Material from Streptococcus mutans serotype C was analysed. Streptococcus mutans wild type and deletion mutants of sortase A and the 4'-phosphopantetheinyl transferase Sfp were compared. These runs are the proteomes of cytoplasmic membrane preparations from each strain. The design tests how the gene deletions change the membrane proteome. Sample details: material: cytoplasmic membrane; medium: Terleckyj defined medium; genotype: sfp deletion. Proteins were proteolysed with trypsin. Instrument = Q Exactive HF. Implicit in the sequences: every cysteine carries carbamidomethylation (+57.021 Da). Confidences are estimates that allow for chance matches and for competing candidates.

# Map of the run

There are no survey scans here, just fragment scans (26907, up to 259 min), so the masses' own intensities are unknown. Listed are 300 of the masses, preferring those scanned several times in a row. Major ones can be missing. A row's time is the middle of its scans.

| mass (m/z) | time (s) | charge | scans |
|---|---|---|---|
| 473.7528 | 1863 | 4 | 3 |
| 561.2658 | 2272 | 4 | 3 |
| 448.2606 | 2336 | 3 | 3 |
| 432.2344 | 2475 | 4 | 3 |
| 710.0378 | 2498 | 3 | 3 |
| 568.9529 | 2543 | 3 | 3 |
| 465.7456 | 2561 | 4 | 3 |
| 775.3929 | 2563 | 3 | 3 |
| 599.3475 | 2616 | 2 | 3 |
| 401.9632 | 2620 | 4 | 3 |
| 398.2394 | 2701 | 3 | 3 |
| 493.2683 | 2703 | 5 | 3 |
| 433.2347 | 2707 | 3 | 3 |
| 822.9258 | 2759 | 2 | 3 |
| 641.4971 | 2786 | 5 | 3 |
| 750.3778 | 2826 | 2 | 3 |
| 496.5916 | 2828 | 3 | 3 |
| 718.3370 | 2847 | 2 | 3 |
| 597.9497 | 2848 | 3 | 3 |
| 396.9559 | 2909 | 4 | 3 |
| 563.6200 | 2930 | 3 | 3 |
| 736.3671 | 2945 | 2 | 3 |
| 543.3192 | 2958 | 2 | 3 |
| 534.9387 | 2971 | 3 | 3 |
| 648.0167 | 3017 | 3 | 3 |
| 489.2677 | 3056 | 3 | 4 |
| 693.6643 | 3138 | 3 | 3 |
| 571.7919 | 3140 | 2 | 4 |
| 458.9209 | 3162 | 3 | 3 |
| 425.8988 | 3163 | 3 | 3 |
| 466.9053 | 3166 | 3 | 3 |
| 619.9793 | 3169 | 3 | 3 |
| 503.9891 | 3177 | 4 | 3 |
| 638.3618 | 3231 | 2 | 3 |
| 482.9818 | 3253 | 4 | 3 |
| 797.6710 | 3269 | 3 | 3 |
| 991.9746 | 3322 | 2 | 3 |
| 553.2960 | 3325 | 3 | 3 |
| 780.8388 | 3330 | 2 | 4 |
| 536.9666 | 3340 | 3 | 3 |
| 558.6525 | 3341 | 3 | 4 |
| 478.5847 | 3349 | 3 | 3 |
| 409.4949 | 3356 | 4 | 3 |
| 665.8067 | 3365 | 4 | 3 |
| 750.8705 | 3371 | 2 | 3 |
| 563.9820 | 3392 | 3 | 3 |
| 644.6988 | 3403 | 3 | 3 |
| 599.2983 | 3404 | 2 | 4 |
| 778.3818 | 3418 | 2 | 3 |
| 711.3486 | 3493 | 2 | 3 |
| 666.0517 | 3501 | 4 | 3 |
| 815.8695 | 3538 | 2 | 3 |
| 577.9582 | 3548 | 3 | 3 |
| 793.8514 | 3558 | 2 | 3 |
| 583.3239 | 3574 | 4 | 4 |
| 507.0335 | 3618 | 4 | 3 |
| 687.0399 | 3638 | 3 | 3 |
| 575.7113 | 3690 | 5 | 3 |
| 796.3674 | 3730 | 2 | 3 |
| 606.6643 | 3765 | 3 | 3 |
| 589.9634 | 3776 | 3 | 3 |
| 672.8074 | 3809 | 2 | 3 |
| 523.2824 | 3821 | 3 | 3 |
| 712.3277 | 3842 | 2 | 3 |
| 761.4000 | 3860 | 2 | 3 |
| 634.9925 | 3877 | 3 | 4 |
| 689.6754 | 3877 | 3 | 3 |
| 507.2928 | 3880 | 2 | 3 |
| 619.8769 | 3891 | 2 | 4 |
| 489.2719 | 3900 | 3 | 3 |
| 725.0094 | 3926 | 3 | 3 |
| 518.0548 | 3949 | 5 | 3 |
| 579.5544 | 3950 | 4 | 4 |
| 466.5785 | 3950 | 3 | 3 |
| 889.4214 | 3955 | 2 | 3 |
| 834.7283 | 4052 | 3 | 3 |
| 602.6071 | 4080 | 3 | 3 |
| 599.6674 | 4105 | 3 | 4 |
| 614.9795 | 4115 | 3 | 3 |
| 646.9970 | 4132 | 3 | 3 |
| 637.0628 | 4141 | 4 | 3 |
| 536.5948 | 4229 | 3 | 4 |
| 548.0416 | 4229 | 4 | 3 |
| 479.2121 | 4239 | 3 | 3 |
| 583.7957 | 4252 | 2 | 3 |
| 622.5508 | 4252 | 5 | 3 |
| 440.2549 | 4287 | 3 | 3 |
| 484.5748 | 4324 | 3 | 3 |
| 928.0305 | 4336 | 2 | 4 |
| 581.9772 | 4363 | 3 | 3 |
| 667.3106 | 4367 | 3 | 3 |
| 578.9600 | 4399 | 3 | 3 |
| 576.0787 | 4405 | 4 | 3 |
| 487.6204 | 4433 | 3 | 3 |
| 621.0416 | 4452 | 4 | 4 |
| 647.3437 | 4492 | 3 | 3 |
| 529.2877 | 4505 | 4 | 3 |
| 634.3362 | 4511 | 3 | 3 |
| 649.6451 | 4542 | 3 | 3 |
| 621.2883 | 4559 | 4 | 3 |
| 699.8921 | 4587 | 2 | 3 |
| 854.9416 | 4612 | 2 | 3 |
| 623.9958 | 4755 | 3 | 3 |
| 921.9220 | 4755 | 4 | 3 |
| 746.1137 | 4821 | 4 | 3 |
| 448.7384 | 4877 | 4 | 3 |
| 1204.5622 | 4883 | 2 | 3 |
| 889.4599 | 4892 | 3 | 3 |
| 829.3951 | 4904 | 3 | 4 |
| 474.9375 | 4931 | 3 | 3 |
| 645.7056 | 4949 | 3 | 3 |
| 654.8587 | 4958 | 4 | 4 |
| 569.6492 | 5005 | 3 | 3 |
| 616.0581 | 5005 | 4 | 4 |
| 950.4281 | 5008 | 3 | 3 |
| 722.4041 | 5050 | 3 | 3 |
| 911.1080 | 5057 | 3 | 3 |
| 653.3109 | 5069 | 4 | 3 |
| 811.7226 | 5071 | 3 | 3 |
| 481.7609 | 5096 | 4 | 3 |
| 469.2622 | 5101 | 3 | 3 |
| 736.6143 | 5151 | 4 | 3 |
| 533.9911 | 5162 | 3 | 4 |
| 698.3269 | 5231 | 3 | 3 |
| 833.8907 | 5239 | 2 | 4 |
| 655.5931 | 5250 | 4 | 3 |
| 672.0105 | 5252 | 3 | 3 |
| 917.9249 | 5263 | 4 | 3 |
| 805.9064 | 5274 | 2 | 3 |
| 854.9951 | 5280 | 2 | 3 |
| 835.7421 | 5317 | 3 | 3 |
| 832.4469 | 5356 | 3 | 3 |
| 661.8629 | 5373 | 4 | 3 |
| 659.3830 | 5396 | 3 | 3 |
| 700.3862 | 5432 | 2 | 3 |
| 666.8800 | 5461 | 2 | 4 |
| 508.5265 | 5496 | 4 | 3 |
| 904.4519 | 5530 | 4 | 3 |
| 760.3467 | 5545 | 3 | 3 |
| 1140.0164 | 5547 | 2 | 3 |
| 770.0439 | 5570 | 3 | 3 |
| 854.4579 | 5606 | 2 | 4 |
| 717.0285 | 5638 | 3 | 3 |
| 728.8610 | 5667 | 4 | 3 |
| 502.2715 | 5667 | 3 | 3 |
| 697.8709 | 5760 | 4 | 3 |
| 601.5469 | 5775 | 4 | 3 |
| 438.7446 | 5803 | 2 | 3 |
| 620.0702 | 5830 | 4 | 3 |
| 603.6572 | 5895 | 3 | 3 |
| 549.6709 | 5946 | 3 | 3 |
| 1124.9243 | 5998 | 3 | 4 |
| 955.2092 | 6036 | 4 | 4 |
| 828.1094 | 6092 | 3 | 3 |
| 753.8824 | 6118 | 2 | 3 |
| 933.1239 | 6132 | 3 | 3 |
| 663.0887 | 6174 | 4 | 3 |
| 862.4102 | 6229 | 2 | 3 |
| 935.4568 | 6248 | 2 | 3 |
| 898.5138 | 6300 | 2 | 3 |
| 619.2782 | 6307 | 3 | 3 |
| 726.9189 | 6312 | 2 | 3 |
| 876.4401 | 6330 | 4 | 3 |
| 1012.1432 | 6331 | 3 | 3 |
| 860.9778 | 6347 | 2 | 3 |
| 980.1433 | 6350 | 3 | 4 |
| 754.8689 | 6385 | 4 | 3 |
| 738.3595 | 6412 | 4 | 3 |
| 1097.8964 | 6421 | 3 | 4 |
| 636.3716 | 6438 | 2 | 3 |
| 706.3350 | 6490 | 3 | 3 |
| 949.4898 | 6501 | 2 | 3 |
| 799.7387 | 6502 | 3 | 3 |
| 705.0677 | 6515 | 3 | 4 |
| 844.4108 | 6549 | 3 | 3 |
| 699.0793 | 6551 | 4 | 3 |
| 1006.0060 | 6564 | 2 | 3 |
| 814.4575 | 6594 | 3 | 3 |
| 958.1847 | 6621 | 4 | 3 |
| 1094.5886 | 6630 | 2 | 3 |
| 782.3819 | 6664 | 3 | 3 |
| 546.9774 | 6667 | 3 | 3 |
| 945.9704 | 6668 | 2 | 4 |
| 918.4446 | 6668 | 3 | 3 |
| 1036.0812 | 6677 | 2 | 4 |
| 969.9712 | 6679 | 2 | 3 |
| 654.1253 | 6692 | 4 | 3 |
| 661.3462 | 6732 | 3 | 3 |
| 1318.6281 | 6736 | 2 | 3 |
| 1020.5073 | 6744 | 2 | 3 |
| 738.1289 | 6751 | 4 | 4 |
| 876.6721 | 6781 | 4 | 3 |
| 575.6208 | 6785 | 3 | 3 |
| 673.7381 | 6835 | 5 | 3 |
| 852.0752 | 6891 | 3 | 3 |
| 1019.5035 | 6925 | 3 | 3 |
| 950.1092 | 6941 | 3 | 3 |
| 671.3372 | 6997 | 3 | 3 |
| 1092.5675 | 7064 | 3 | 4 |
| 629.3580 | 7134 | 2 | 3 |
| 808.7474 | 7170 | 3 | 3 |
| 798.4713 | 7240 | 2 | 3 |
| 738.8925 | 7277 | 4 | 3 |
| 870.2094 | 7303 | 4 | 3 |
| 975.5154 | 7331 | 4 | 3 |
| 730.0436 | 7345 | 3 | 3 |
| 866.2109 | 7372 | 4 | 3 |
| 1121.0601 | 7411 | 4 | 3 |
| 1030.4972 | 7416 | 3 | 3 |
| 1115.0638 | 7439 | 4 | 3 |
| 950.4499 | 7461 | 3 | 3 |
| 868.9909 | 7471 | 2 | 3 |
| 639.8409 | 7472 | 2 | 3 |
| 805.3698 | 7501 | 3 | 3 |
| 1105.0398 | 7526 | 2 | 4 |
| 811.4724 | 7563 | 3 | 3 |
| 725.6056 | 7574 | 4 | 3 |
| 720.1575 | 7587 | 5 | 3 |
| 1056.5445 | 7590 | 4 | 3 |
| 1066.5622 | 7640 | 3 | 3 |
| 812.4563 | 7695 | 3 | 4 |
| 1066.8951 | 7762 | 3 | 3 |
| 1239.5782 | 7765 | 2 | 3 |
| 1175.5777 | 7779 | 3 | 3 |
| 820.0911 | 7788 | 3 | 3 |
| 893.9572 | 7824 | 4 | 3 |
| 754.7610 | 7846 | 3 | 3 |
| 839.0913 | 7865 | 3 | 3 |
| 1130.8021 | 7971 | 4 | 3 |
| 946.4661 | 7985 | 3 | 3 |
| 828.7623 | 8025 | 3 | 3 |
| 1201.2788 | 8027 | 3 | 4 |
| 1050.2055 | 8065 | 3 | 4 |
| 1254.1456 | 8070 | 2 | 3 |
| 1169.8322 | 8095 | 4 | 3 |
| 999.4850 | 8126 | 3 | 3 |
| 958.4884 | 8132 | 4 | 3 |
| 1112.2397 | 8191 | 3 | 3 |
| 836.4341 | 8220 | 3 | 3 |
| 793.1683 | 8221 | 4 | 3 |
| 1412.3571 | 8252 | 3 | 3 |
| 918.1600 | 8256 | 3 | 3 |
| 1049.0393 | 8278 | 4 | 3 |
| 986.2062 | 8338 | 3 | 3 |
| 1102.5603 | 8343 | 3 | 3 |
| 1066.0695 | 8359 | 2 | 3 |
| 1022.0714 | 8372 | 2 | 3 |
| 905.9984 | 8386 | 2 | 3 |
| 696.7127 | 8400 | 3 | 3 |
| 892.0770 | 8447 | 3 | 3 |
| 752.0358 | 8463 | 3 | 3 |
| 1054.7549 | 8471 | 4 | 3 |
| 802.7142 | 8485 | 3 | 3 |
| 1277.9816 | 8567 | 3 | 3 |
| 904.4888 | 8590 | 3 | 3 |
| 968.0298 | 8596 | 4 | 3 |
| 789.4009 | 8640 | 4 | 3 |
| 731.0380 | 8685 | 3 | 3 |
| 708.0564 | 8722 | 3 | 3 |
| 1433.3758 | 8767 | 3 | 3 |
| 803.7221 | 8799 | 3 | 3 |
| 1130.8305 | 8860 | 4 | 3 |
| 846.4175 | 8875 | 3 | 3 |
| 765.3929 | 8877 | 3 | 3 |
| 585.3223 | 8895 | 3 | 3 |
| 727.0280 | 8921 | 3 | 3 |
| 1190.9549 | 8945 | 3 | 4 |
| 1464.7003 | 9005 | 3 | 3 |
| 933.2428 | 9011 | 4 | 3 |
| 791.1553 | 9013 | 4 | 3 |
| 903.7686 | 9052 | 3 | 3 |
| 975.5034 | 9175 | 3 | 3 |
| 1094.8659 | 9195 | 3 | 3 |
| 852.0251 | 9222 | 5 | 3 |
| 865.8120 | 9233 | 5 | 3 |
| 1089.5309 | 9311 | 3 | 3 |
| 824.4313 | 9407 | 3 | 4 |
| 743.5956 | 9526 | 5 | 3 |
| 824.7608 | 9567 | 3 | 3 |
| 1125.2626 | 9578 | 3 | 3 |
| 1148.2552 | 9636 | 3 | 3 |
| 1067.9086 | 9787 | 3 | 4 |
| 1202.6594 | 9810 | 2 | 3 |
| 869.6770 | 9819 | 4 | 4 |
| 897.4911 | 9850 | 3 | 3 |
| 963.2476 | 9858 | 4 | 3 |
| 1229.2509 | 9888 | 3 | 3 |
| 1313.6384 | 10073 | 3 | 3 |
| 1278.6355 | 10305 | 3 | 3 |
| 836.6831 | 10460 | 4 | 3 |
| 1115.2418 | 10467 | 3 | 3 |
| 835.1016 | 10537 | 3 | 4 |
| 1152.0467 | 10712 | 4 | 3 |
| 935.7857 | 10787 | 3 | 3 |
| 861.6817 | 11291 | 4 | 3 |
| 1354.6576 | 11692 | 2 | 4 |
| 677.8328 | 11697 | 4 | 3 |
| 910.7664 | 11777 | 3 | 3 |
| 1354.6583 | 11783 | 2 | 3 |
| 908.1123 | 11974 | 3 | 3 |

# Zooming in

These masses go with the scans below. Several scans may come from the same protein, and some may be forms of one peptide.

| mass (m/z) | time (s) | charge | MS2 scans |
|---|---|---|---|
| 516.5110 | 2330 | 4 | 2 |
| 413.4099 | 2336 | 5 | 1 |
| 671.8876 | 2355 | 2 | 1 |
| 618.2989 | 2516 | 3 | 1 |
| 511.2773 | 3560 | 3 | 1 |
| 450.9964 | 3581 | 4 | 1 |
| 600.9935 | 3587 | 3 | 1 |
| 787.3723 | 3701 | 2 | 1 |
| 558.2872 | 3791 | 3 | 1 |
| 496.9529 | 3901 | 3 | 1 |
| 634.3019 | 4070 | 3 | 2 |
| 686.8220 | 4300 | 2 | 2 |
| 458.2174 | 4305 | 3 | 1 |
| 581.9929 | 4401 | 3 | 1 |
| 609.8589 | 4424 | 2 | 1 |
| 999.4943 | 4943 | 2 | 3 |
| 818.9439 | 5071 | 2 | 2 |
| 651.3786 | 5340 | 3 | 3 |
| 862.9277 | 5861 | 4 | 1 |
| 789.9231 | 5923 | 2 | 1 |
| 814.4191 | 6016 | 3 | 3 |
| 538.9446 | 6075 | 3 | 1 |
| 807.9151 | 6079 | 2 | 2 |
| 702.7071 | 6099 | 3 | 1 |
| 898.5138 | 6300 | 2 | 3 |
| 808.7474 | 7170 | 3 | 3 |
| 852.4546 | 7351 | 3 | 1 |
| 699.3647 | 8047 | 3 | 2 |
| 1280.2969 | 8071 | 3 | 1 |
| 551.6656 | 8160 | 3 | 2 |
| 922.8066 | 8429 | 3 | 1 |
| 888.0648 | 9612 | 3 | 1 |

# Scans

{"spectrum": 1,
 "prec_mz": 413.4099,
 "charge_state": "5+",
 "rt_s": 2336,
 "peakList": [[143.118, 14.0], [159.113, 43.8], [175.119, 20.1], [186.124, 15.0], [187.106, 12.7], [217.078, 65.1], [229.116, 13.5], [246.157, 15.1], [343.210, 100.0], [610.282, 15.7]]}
Rank 1: GAGHMSQYHHLLTSVTPAR (0.60)
Ions assigned: int. SV-CO 159.11; y1 175.12; int. SV 187.11; y2 246.16; y3 343.21; b11++ 610.28

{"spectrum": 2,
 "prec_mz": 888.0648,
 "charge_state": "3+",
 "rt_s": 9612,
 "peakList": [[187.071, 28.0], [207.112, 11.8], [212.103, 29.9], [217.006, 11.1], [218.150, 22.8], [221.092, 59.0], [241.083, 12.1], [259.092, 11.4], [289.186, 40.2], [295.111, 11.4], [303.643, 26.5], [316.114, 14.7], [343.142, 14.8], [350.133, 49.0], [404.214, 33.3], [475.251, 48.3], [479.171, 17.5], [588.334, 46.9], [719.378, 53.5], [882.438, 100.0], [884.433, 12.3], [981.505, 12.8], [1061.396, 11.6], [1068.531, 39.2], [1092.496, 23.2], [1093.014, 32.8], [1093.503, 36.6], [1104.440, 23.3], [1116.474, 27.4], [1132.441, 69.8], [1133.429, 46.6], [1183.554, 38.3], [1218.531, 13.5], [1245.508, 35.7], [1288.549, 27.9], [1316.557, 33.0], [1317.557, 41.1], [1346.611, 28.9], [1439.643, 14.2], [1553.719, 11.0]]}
Rank 1: unknown

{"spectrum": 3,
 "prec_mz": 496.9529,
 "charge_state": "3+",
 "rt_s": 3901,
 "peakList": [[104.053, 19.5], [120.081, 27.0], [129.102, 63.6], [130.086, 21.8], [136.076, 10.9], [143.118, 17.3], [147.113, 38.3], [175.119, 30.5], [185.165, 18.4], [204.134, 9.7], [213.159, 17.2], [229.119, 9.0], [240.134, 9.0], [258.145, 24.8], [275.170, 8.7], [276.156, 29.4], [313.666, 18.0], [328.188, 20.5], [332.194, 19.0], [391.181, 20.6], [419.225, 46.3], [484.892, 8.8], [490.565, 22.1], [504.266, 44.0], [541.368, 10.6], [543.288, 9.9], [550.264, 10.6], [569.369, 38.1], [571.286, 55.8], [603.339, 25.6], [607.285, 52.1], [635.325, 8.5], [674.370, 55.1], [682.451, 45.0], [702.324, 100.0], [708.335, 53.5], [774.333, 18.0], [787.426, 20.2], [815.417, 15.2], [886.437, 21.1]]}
Rank 1: KIDLVIVTGMSGAGK (0.99)
Ions assigned: imm M 104.05; y1-H2O 129.10; y1-NH3 130.09; y1 147.11; y2 204.13; y3-NH3 258.15; y3 275.17; int. DLV 328.19; y4 332.19; y5 419.23; a5 541.37; y6 550.26; b5 569.37; y7 607.29; b6 682.45; y8 708.34

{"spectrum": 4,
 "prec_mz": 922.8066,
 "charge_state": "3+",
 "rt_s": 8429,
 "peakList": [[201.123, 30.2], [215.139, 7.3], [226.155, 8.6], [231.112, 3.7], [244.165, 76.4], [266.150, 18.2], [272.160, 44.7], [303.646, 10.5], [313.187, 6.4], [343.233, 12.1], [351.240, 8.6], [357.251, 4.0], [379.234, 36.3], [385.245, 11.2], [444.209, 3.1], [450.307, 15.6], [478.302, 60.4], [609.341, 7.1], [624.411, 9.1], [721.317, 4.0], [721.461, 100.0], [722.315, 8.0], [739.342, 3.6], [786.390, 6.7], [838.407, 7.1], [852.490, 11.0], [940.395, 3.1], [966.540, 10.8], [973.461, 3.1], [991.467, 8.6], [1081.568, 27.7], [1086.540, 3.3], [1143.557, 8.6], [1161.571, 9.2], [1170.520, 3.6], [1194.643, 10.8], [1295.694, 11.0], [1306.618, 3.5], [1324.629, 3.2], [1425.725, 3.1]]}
Rank 1: TVAIQSFEDLGYFTIDNMPPALVPK (0.99)
Ions assigned: b2 201.12; int. TI 215.14; y2-H2O 226.16; y2 244.17; int. PPA 266.15; b3 272.16; int. AIQ 313.19; y3 343.23; a4 357.25; int. PPAL 379.23; b4 385.25; int. TIDN 444.21; int. PPALV 478.30; y6 624.41; y7 721.46; y8 852.49; y9 966.54; b9-H2O 973.46; b9 991.47; y10 1081.57; b10-H2O 1086.54; b11-H2O 1143.56; b11 1161.57; y11 1194.64; y12 1295.69; b12-H2O 1306.62; b12 1324.63; y13-NH3 1425.73

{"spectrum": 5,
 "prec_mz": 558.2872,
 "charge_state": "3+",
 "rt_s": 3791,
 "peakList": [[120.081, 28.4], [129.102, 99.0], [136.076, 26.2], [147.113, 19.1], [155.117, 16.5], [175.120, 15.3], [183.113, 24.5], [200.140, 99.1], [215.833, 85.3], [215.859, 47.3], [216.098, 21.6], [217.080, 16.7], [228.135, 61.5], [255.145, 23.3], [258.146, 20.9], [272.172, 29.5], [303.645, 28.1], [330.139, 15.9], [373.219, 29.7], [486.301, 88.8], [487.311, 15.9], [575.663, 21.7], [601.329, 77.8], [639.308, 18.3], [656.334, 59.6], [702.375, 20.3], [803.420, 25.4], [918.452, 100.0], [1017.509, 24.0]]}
Rank 1: NLSQNVVDTTDLTPR (0.99)
Ions assigned: y1 175.12; a2 200.14; int. SQ 216.10; int. DT 217.08; b2 228.14; y2-NH3 255.15; y2 272.17; int. SQN 330.14; y3 373.22; y4 486.30; y5 601.33; b6-NH3 639.31; b6 656.33; y6 702.38; y7 803.42; y8 918.45; y9 1017.51

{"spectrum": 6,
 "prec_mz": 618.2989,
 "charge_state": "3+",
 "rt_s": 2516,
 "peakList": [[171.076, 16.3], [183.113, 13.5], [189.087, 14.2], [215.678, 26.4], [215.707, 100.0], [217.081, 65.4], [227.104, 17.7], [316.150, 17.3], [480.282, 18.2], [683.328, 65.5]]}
Rank 1: TDVTAPEEDKTADVSFK (0.90)
Ions assigned: a2 189.09; b2 217.08; int. PE 227.10; b3 316.15; y4 480.28; y12++ 683.33

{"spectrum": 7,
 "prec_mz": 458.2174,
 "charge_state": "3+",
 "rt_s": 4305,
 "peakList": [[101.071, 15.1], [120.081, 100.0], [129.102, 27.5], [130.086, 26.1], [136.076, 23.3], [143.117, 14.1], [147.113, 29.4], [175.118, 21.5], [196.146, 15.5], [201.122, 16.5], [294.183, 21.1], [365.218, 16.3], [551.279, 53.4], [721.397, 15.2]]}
Rank 1: SSDYAQGIADAFK (0.90)
Ions assigned: imm Q 101.07; imm F 120.08; y1-H2O 129.10; y1-NH3 130.09; imm Y 136.08; y1 147.11; y2 294.18; y3 365.22; y5 551.28; y7 721.40

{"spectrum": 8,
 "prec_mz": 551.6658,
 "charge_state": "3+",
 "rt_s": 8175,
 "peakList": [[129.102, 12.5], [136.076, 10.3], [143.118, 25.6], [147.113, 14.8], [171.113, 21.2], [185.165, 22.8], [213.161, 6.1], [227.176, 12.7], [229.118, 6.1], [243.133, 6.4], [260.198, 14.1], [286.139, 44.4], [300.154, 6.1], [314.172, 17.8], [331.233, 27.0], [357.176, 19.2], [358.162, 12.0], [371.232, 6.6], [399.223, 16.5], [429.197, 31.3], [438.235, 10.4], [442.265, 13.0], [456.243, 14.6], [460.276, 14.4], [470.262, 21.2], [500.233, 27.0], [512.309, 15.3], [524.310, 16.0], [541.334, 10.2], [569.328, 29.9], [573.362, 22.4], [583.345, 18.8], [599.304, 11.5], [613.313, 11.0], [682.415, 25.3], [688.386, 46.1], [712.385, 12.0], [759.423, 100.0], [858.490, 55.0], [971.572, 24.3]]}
Rank 1: VALGDLLLVADLEAIK (0.99)
Ions assigned: y1-H2O 129.10; a2 143.12; y1 147.11; b2 171.11; int. LV-CO 185.17; int. LV 213.16; int. LL 227.18; int. DL 229.12; int. LE 243.13; y2 260.20; int. LGD 286.14; int. ADL 300.15; int. LEA 314.17; y3 331.23; int. ALGD 357.18; int. DLE 358.16; int. LGDL 399.22; int. ADLE 429.20; b5-H2O 438.24; y4-H2O 442.27; b5 456.24; y4 460.28; a6 541.33; b6 569.33; y5 573.36; b7 682.42; y6 688.39; y7 759.42; y8 858.49; y9 971.57

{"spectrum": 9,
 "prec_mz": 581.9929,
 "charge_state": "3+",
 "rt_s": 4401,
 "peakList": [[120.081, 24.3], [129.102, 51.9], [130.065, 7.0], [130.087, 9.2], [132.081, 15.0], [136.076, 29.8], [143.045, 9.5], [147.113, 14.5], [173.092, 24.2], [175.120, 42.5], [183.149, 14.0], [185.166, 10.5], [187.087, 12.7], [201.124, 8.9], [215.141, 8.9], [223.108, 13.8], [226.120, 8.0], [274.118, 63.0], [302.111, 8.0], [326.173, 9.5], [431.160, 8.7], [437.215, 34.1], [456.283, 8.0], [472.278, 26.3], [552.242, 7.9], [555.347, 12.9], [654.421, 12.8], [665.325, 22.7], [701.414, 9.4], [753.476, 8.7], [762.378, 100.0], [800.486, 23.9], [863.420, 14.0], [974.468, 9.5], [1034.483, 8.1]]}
Rank 1: VLKDVVVQTPLDFDR (0.99)
Ions assigned: imm F 120.08; y1 175.12; a2 185.17; int. PLD 326.17; y3 437.22; b4 456.28; y4 552.24; b5 555.35; b6 654.42; y5 665.33; b7 753.48; y6 762.38; y7 863.42; y8-NH3 974.47

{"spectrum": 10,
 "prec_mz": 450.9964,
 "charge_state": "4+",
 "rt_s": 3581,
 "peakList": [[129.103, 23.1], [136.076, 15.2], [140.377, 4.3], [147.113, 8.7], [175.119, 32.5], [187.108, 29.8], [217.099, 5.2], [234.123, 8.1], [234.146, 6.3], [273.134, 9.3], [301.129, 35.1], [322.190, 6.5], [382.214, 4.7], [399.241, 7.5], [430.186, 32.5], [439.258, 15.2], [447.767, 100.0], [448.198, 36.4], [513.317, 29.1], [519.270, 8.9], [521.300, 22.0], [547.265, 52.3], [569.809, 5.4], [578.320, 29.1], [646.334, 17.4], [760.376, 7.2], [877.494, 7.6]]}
Rank 1: HYFVVNFPQRPGALR (0.99)
Ions assigned: imm Y 136.08; y1 175.12; a2 273.13; b2 301.13; y7++ 399.24; b3-H2O 430.19; y8-NH3++ 439.26; y8++ 447.77; b3 448.20; y5 513.32; a4 519.27; y9++ 521.30; b4 547.27; y10-NH3++ 569.81; y10++ 578.32; b5 646.33; b6 760.38; y8-NH3 877.49

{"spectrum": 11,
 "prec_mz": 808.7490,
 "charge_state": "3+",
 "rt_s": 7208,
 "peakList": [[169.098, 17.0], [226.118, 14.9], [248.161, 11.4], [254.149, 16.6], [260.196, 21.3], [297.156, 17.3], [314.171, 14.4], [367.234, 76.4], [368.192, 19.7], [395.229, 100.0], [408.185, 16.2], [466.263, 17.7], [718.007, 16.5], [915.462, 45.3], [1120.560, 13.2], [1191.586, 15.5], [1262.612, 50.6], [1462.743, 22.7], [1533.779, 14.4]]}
Rank 1: (-17.03)-QGIIAEPAGAASIAALEEMKDDIK (0.90)
Ions assigned: int. PA 169.10; int. PAG 226.12; a3 254.15; y2 260.20; int. PAGA 297.16; int. IAE 314.17; a4 367.23; int. PAGAA 368.19; b4 395.23; b5 466.26; y18++ 915.46; y9 1120.56; y10 1191.59; y11 1262.61; y13 1462.74; y14 1533.78

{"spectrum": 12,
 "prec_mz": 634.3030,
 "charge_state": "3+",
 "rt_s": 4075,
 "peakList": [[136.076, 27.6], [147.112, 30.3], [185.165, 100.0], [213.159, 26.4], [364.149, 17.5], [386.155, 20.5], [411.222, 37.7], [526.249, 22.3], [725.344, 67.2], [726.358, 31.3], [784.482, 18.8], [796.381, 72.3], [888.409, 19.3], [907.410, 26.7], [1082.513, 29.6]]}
Rank 1: LVGDTFDASAQAAQDYTK (0.90)
Ions assigned: imm Y 136.08; y1 147.11; a2 185.17; b2 213.16; int. DTF 364.15; y3 411.22; y4 526.25; y6 725.34; y7 796.38; b9-H2O 888.41; y8-NH3 907.41; y10 1082.51

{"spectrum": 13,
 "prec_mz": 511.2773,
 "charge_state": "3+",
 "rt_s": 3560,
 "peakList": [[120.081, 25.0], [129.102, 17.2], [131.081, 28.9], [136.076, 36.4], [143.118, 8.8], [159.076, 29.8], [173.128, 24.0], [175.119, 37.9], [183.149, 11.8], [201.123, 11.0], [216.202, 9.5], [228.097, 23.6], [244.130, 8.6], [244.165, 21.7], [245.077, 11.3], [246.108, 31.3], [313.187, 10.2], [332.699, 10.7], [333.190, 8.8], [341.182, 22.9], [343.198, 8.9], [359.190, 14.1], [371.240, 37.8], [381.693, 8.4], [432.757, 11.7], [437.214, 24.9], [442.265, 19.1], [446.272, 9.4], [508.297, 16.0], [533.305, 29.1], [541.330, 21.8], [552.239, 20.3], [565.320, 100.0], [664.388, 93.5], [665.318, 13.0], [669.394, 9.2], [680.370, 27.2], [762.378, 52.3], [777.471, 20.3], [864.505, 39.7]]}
Compared with scan 9, this peptide measures about 212.15 Da lighter. Shared peaks include scan 9's y1, y3, y4, y5 and y6. Moved by the same mass: scan 9's b4 to 244.13 (b2 here), b5 to 343.20 (b3 here), b6 to 442.27 (b4 here), b7 to 541.33 (b5 here).
Rank 1: KDVVVQTPLDFDR (0.99)
Ions assigned: imm F 120.08; y1 175.12; b2 244.13; b3 343.20; y6++ 381.69; y3 437.21; b4 442.27; b5 541.33; y4 552.24; y5 665.32; b6 669.39; y6 762.38

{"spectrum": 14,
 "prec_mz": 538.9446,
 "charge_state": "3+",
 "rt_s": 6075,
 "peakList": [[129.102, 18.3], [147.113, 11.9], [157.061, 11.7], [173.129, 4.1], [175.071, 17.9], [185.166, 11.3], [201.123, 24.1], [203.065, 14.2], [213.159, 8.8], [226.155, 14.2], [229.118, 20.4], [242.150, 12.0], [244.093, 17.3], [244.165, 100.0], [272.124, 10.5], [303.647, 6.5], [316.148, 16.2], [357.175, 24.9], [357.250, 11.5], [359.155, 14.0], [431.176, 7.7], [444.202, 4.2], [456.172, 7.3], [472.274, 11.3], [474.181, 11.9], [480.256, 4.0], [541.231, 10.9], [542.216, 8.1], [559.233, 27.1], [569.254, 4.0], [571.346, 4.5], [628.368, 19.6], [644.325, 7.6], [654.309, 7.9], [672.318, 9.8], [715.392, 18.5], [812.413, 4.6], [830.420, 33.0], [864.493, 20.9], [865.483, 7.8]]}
Rank 1: SDIQDLLDSGVDIPK (0.99)
Ions assigned: y1-H2O 129.10; y1 147.11; a2 175.07; int. DI-CO 201.12; b2 203.07; y2-H2O 226.16; int. DI 229.12; int. IQ 242.15; int. QD 244.09; y2 244.17; int. GVD 272.12; b3 316.15; int. DIQ 357.18; y3 357.25; int. DSGV 359.16; b4 444.20; y4 472.27; b5-H2O 541.23; b5-NH3 542.22; b5 559.23; y5 571.35; y6 628.37; a6 644.33; b6-H2O 654.31; b6 672.32; y7 715.39; y8-H2O 812.41; y8 830.42

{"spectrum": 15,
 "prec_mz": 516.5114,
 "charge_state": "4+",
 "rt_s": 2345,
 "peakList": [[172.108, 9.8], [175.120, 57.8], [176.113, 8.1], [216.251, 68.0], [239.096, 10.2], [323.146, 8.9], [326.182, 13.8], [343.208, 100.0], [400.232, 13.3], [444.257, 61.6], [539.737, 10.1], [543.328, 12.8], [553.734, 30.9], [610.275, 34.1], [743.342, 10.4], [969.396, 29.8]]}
Rank 1: GAGHMSQYHHLLTSVTPAR (0.90)
Ions assigned: y3++ 172.11; y1 175.12; b4 323.15; y3-NH3 326.18; y3 343.21; y4 444.26; y5 543.33; b10++ 553.73; b11++ 610.28; b9 969.40

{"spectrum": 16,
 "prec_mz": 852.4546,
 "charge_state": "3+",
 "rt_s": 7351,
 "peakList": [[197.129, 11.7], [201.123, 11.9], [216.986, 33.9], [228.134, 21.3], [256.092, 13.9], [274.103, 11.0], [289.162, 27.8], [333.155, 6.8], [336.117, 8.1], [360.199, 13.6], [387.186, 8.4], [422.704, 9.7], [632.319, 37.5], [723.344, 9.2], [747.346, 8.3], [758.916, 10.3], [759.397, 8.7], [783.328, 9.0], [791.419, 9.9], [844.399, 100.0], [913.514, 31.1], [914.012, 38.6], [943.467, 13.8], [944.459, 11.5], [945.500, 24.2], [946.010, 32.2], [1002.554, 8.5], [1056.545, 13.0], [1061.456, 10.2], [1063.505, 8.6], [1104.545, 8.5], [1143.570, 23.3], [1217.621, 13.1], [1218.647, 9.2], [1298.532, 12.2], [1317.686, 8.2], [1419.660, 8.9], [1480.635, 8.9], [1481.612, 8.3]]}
Rank 1: unidentified

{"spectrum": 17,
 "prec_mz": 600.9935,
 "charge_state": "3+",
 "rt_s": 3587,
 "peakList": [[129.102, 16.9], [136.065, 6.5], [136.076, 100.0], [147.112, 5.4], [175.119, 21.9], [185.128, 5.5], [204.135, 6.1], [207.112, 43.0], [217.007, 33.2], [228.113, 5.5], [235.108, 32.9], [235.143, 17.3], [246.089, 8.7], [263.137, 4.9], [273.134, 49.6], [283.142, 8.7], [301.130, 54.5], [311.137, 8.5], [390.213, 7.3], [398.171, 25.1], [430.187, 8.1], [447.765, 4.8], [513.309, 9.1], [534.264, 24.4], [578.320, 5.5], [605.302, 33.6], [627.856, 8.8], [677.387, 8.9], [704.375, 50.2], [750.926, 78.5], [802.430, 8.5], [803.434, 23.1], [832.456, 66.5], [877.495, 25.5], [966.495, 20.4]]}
Same neutral mass as scan 10, at another charge and at about the same time. The peaks in common include scan 10's b2, y1, y5, y8++ and y10++.
Rank 1: HYFVVNFPQRPGALR (0.99)
Ions assigned: imm Y 136.08; y1 175.12; int. AL 185.13; a2 273.13; int. YF-CO 283.14; b2 301.13; int. YF 311.14; b3-H2O 430.19; y8++ 447.77; y5 513.31; y10++ 578.32; y11++ 627.86; y12++ 677.39; y13++ 750.93; y14++ 832.46; y8-NH3 877.50
Looks chimeric with: AYYVVAGSWGK/2 at m/z 600.81, with y1 147.11; y2 204.14; b2 235.11; y3 390.21; b3 398.17; y5 534.26; y6 605.30; y7 704.38; y8 803.43

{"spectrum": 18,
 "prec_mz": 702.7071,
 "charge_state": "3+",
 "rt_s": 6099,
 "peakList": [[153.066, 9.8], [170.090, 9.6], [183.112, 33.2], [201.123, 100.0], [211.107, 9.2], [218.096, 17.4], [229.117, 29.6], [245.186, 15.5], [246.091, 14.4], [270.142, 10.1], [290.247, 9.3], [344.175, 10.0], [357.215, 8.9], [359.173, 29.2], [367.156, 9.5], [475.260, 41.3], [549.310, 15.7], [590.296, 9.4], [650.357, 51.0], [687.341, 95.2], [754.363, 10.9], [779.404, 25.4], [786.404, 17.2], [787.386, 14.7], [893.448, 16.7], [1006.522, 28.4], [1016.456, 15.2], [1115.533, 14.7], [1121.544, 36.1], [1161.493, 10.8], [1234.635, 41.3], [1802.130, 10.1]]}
Rank 1: EVSSILDKIDLNETINFR (0.90)
Ions assigned: a2 201.12; b2-H2O 211.11; b2 229.12; y4 549.31; y5 650.36; y6 779.40; y7 893.45; y8 1006.52; y9 1121.54; y10 1234.64

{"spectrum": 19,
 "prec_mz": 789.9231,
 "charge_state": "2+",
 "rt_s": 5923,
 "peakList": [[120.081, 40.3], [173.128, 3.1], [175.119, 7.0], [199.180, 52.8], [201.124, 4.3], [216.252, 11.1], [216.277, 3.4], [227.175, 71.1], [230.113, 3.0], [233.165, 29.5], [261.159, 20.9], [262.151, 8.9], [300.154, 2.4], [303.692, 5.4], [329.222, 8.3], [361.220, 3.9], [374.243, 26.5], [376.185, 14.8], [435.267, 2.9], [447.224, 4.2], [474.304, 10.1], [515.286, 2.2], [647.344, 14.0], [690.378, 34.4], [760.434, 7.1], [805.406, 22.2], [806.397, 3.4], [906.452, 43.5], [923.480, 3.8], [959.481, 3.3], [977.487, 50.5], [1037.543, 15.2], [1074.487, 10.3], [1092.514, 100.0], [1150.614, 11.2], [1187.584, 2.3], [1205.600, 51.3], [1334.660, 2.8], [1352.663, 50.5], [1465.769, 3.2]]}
Rank 1: ILFLDATDSELVSR (0.99)
Ions assigned: imm F 120.08; y1 175.12; a2 199.18; b2 227.18; int. LF-CO 233.17; int. LF 261.16; y2 262.15; int. LDA 300.15; y3 361.22; b3 374.24; int. FLD 376.19; int. FLDA 447.22; y4 474.30; y6 690.38; y7 805.41; y8 906.45; y9-H2O 959.48; y9 977.49; y10 1092.51; y11-H2O 1187.58; y11 1205.60; y12-H2O 1334.66; y12 1352.66

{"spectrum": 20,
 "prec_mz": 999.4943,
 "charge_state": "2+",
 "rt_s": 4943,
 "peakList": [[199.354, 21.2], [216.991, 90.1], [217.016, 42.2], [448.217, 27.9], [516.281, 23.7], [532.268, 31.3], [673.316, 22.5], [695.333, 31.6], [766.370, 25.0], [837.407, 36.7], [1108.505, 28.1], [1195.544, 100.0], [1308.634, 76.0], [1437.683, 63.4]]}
Rank 1: IGYNLELSGDVAAYGQAEK (0.99)
Ions assigned: b4 448.22; y5 532.27; b6-NH3 673.32; y6 695.33; y7 766.37; y8 837.41; y11 1108.51; y12 1195.54; y13 1308.63; y14 1437.68

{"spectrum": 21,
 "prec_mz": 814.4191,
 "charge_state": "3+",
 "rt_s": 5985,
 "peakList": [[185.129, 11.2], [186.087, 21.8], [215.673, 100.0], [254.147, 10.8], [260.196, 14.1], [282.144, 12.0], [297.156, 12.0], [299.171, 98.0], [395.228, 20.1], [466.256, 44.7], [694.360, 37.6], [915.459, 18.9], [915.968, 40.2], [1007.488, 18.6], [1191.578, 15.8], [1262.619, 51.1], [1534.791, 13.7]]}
Compared with scan 11, this peptide measures about 17.01 Da heavier. Recurring here: that scan's y2, y10, y11 and y18++.
Rank 1: QGIIAEPAGAASIAALEEMKDDIK (0.90)
Ions assigned: int. IA 185.13; b2 186.09; y2 260.20; b3-NH3 282.14; int. PAGA 297.16; b3 299.17; b4-NH3 395.23; y18++ 915.46; y18++ isotope 915.97; y8 1007.49; y10 1191.58; y11 1262.62

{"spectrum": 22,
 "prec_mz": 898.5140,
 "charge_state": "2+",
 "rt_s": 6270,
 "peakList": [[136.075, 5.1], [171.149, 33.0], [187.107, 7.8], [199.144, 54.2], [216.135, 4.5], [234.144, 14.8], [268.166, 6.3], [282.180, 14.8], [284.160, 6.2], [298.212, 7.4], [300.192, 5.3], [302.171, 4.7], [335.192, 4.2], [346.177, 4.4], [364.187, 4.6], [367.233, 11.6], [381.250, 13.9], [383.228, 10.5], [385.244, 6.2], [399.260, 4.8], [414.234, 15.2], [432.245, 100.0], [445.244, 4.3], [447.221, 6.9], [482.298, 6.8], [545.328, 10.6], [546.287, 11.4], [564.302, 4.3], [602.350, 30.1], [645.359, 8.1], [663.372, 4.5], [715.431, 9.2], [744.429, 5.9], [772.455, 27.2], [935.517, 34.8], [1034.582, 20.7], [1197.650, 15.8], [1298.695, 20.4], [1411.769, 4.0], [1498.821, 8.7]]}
Rank 1: VVVSLTYVYGIGLPTSK (0.99)
Ions assigned: imm Y 136.08; a2 171.15; int. VS 187.11; b2 199.14; y2-H2O 216.14; y2 234.14; int. GLP 268.17; int. VSL-H2O 282.18; int. SLT-H2O 284.16; b3 298.21; int. VSL 300.19; int. SLT 302.17; y3 335.19; int. TYV-H2O 346.18; int. TYV 364.19; b4-H2O 367.23; int. IGLP 381.25; b4 385.24; int. VVSL 399.26; y4-H2O 414.23; y4 432.25; y5 545.33; y6 602.35; y7 715.43; b7-H2O 744.43; y8 772.46; y9 935.52; y10 1034.58; y11 1197.65; y12 1298.70; y13 1411.77; y14 1498.82

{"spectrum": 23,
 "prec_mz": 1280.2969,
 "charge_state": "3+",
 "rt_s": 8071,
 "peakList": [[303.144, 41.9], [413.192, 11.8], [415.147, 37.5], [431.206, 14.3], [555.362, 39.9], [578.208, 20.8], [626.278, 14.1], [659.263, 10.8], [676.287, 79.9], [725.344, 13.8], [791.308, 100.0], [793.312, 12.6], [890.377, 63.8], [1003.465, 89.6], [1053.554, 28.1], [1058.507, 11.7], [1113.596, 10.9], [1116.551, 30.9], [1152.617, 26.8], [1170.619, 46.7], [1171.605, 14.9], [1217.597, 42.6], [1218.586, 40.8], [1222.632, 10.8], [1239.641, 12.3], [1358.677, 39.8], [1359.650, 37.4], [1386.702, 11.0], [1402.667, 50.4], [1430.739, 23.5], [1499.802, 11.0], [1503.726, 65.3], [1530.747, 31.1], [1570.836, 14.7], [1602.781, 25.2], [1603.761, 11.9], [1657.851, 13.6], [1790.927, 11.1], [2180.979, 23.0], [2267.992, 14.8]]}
Rank 1: no confident match
A peptide near this m/z would explain some peaks: KAAEESEEALTEALTGADMVFITAGMGGGSGTGAAPVIAR/3 at m/z 1279.63, with y5 555.36; b10 1058.51; y13 1113.60; y14 1170.62; y16 1358.68; y20 1790.93

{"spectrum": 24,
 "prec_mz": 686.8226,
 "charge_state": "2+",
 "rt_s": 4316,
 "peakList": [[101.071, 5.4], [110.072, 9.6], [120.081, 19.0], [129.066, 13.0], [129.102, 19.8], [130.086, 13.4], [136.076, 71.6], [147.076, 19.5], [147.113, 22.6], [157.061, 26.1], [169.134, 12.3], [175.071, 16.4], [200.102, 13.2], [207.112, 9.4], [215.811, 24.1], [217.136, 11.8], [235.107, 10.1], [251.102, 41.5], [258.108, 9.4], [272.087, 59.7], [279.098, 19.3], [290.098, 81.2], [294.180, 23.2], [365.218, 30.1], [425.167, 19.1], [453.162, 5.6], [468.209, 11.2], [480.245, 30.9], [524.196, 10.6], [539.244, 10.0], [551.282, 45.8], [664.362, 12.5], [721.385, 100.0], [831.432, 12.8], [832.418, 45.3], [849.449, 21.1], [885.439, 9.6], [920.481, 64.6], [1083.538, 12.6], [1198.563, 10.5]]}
The same neutral mass as scan 7, at another charge and at about the same time. The peaks in common include that scan's y1, y2, y3, y5 and y7.
Rank 1: SSDYAQGIADAFK (0.99)
Ions assigned: imm Q 101.07; imm F 120.08; y1-H2O 129.10; y1-NH3 130.09; imm Y 136.08; a2 147.08; y1 147.11; b2-H2O 157.06; b2 175.07; int. AQ 200.10; int. YA-CO 207.11; int. YA 235.11; int. DY-CO 251.10; int. ADA 258.11; b3-H2O 272.09; int. DY 279.10; b3 290.10; y2 294.18; y3 365.22; a4 425.17; b4 453.16; y4 480.25; b5 524.20; y5 551.28; y6 664.36; y7 721.39; y8-H2O 831.43; y8-NH3 832.42; y8 849.45; y9 920.48; y10 1083.54; y11 1198.56

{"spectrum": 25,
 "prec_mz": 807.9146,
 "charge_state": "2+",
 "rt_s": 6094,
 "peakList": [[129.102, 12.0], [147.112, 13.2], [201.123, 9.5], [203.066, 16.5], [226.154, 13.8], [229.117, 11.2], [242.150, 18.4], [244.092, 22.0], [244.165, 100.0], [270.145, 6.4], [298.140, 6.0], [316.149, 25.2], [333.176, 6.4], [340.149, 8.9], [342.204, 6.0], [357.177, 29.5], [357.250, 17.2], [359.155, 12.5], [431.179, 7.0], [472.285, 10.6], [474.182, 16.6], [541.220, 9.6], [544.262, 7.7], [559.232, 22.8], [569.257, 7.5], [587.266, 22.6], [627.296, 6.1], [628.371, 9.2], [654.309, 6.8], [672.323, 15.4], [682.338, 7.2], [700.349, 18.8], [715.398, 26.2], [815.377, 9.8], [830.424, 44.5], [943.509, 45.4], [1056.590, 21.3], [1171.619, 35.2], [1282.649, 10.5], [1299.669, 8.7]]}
The same neutral mass as scan 14, in a different charge state and at about the same time. The peaks in common include that scan's b5, b6, y1, y2, y3, y6, y7 and y8.
Rank 1: SDIQDLLDSGVDIPK (0.99)
Ions assigned: y1-H2O 129.10; y1 147.11; int. DI-CO 201.12; b2 203.07; y2-H2O 226.15; int. DI 229.12; int. IQ 242.15; int. QD 244.09; y2 244.17; b3-H2O 298.14; b3 316.15; int. DLL 342.20; int. DIQ 357.18; y3 357.25; int. DSGV 359.16; b5-H2O 541.22; b5 559.23; y6 628.37; b6-H2O 654.31; b6 672.32; y7 715.40; y8 830.42; y9 943.51; y10 1056.59; y11 1171.62; y12-NH3 1282.65; y12 1299.67

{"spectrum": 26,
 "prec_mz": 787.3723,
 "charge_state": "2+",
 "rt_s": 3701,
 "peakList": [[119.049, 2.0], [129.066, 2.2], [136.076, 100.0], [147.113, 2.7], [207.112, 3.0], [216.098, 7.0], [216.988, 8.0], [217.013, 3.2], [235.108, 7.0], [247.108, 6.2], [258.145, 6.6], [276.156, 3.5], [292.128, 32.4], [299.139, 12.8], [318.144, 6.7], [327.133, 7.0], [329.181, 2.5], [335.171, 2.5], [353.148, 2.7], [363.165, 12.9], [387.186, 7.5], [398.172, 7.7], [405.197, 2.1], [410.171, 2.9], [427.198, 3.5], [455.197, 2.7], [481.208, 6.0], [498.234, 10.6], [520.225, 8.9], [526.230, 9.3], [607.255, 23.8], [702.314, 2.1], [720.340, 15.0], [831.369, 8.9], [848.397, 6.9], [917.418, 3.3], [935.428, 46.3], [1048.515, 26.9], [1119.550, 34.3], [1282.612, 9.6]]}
Rank 1: GAYYAISQLSDEEK (0.99)
Ions assigned: b2 129.07; imm Y 136.08; y1 147.11; int. AY-CO 207.11; int. SQ 216.10; int. AY 235.11; y2-H2O 258.15; y2 276.16; b3 292.13; int. YY-CO 299.14; int. YY 327.13; int. ISQ 329.18; y3-H2O 387.19; int. AYY 398.17; y3 405.20; a4 427.20; b4 455.20; a5 498.23; y4 520.23; b5 526.23; y5 607.26; y6 720.34; y7-NH3 831.37; y7 848.40; y8-H2O 917.42; y8 935.43; y9 1048.52; y10 1119.55; y11 1282.61

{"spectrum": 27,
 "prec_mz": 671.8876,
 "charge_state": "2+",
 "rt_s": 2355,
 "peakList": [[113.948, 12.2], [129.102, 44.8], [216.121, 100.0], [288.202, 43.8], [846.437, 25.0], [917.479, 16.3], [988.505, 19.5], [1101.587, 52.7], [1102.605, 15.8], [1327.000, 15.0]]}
Rank 1: KILAAAGVSEDIR (0.90)
Ions assigned: y2 288.20; y8 846.44; y9 917.48; y10 988.51; y11 1101.59

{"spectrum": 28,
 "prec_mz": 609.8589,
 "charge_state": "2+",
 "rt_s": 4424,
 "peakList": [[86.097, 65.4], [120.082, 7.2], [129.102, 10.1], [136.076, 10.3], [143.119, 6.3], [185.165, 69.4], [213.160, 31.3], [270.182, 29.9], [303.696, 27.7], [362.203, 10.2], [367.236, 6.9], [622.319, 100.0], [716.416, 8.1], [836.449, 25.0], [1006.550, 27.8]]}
Rank 1: VLGITIPYSQK (0.99)
Ions assigned: imm L/I 86.10; y1-H2O 129.10; imm Y 136.08; a2 185.17; b2 213.16; b3 270.18; y3 362.20; y5 622.32; y7 836.45; y9 1006.55

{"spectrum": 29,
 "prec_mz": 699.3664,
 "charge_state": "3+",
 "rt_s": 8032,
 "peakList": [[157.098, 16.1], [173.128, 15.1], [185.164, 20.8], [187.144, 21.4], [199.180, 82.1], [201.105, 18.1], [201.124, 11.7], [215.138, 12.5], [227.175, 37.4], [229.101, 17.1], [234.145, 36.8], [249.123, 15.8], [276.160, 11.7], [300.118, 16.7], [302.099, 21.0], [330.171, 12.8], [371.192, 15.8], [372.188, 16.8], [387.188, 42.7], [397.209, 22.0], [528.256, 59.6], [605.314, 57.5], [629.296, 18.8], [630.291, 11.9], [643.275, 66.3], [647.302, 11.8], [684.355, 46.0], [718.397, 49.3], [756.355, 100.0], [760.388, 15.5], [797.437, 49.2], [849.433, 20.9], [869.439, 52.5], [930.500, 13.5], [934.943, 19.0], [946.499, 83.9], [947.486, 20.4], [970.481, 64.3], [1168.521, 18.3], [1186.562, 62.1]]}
Rank 1: LIGVDEGLISETLIDMYSK (0.99)
Ions assigned: int. GV 157.10; int. IS-CO 173.13; int. TL-CO 187.14; a2 199.18; int. IS 201.12; int. TL 215.14; b2 227.18; y2 234.15; int. DEG 302.10; y3 397.21; y4 528.26; y5 643.28; b7 684.36; y6 756.36; b8 797.44; y7 869.44; y8 970.48; y10 1186.56

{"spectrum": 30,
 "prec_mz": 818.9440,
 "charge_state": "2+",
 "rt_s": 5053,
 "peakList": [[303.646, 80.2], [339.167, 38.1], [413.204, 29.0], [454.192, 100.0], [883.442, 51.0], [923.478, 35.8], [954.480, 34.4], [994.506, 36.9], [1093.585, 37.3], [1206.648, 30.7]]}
Rank 1: ETTVIVAFTNTAELK (0.60)
Ions assigned: b4-H2O 413.20; y8 923.48; y9 994.51; y10 1093.59

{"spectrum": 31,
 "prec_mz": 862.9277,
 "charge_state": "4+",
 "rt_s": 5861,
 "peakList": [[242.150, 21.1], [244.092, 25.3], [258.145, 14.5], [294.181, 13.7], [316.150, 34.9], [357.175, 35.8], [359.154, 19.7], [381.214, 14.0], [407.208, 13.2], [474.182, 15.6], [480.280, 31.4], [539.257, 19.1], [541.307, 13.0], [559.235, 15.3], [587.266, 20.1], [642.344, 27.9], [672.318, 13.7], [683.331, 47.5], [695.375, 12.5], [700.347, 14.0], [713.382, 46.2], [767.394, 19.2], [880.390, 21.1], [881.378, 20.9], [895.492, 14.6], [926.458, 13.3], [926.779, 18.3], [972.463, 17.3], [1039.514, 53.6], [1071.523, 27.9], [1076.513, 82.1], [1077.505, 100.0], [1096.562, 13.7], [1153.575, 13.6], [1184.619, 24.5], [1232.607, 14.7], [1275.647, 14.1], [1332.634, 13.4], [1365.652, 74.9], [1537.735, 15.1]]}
Relative to scan 25, the neutral mass is about 1833.87 Da heavier. Shared peaks include scan 25's b3, b5 and b6.
Rank 1: SDIQDLLDSGVDIPKTDVTAPEEDKTADVSFK (0.90)
Ions assigned: y2 294.18; b3 316.15; int. DIQ 357.18; int. DSGV 359.15; y3 381.21; y4 480.28; b5 559.24; int. PKTDVT 642.34; b6 672.32; y12++ 683.33; y7 767.39; y8 895.49; y26+++ 926.46; y19++ 1039.51; y21++ 1153.58; y25++ 1332.63; y12 1365.65; y14 1537.74

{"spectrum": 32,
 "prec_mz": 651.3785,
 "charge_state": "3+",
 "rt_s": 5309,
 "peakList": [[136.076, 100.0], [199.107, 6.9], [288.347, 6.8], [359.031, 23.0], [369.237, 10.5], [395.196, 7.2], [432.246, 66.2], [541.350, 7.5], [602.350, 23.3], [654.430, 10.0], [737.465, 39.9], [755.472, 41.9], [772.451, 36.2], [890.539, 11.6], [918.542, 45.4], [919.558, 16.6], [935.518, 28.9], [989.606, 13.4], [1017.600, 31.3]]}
Compared with scan 22, this peptide measures about 156.10 Da heavier. Shared peaks include scan 22's y4, y6, y8 and y9. Moved by the same mass: scan 22's b4 to 541.35 (b5 here).
Rank 1: RVVVSLTYVYGIGLPTSK (0.90)
Ions assigned: imm Y 136.08; int. PT 199.11; b7-H2O++ 369.24; y4 432.25; b5 541.35; y6 602.35; b6 654.43; b7-H2O 737.47; b7 755.47; y8 772.45; a8 890.54; b8 918.54; y9 935.52; b9 1017.60

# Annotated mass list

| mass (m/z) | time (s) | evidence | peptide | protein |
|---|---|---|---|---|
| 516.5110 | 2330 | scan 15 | GAGHMSQYHHLLTSVTPAR | PTS transporter subunit EIIC (A0AAX1K1K8) |
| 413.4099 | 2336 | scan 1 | GAGHMSQYHHLLTSVTPAR (uncertain) | PTS transporter subunit EIIC (A0AAX1K1K8), if the peptide is right |
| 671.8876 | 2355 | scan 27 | KILAAAGVSEDIR | rpsM |
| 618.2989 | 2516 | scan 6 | TDVTAPEEDKTADVSFK | a variant or close relative of PTS transporter subunit EIIC (A0AAX1K1K8) |
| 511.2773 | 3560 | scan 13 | KDVVVQTPLDFDR | ilvA |
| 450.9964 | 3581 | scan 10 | HYFVVNFPQRPGALR | ilvA |
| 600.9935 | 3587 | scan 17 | HYFVVNFPQRPGALR | ilvA |
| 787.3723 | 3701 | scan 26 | GAYYAISQLSDEEK | ilvA |
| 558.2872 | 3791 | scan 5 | NLSQNVVDTTDLTPR | SMU_1306c |
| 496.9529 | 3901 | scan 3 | KIDLVIVTGMSGAGK | SMU_1306c |
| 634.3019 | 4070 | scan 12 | LVGDTFDASAQAAQDYTK | ilvA |
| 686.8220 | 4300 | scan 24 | SSDYAQGIADAFK | ABC transporter substrate-binding protein (A0AAX1K2I9) |
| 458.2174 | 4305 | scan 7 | SSDYAQGIADAFK | ABC transporter substrate-binding protein (A0AAX1K2I9) |
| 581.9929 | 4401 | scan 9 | VLKDVVVQTPLDFDR | ilvA |
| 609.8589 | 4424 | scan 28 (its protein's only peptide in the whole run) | VLGITIPYSQK | DUF4230 domain-containing protein (A0AAX1K285) (rests on one peptide) |
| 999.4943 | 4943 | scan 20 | IGYNLELSGDVAAYGQAEK | ABC transporter substrate-binding protein (A0AAX1K2I9) |
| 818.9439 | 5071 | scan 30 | ETTVIVAFTNTAELK (uncertain) | PTS transporter subunit EIIC (A0AAX1K1K8), if the peptide is right |
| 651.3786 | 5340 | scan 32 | RVVVSLTYVYGIGLPTSK | rpsM |
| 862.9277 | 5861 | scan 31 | SDIQDLLDSGVDIPKTDVTAPEEDKTADVSFK | a variant or close relative of PTS transporter subunit EIIC (A0AAX1K1K8) |
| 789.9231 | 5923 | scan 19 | ILFLDATDSELVSR | SMU_1306c |
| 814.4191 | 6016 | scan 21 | QGIIAEPAGAASIAALEEMKDDIK | ilvA |
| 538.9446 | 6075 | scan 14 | SDIQDLLDSGVDIPK | PTS transporter subunit EIIC (A0AAX1K1K8) |
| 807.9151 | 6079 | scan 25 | SDIQDLLDSGVDIPK | PTS transporter subunit EIIC (A0AAX1K1K8) |
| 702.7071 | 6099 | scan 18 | EVSSILDKIDLNETINFR | SMU_1306c |
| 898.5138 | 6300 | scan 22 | VVVSLTYVYGIGLPTSK | rpsM |
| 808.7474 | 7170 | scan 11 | (-17.03)-QGIIAEPAGAASIAALEEMKDDIK | ilvA |
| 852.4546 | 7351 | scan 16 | unlabelled | - |
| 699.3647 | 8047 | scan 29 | LIGVDEGLISETLIDMYSK | ilvA |
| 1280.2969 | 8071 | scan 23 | unlabelled | - |
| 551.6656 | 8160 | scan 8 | VALGDLLLVADLEAIK | PTS transporter subunit EIIC (A0AAX1K1K8) |
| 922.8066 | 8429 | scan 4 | TVAIQSFEDLGYFTIDNMPPALVPK | SMU_1306c |
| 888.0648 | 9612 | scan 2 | unlabelled | - |

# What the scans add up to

- Scans 3, 4, 5, 18 and 19: 5 peptides of Nucleotide-binding protein SMU_1306c (SMU_1306c, Q8DTM7). These scans cover residues 5-44, 72-103 and 135-149 of its 296 residues.
- Scans 6, 8, 14, 15, 25 and 31: 5 peptides of PTS transporter subunit EIIC (IGS65_007030, A0AAX1K1K8) or of its close relatives. Scans 1 and 30 may belong here too.
- Scans 7, 20 and 24: 2 peptides of ABC transporter substrate-binding protein (IGS65_000420, A0AAX1K2I9). These scans cover residues 42-60 and 189-201 of its 390 residues.
- Scans 9, 10, 11, 12, 13, 17, 21, 26 and 29: 7 peptides of L-threonine dehydratase (ilvA, A0AAX1K1M0). These scans cover residues 13-27, 54-67, 122-139, 258-300 and 333-347 of its 416 residues.
- Scans 22, 27 and 32: 3 peptides of Small ribosomal subunit protein uS13 (rpsM, Q8DS35). These scans cover residues 14-44 of its 121 residues.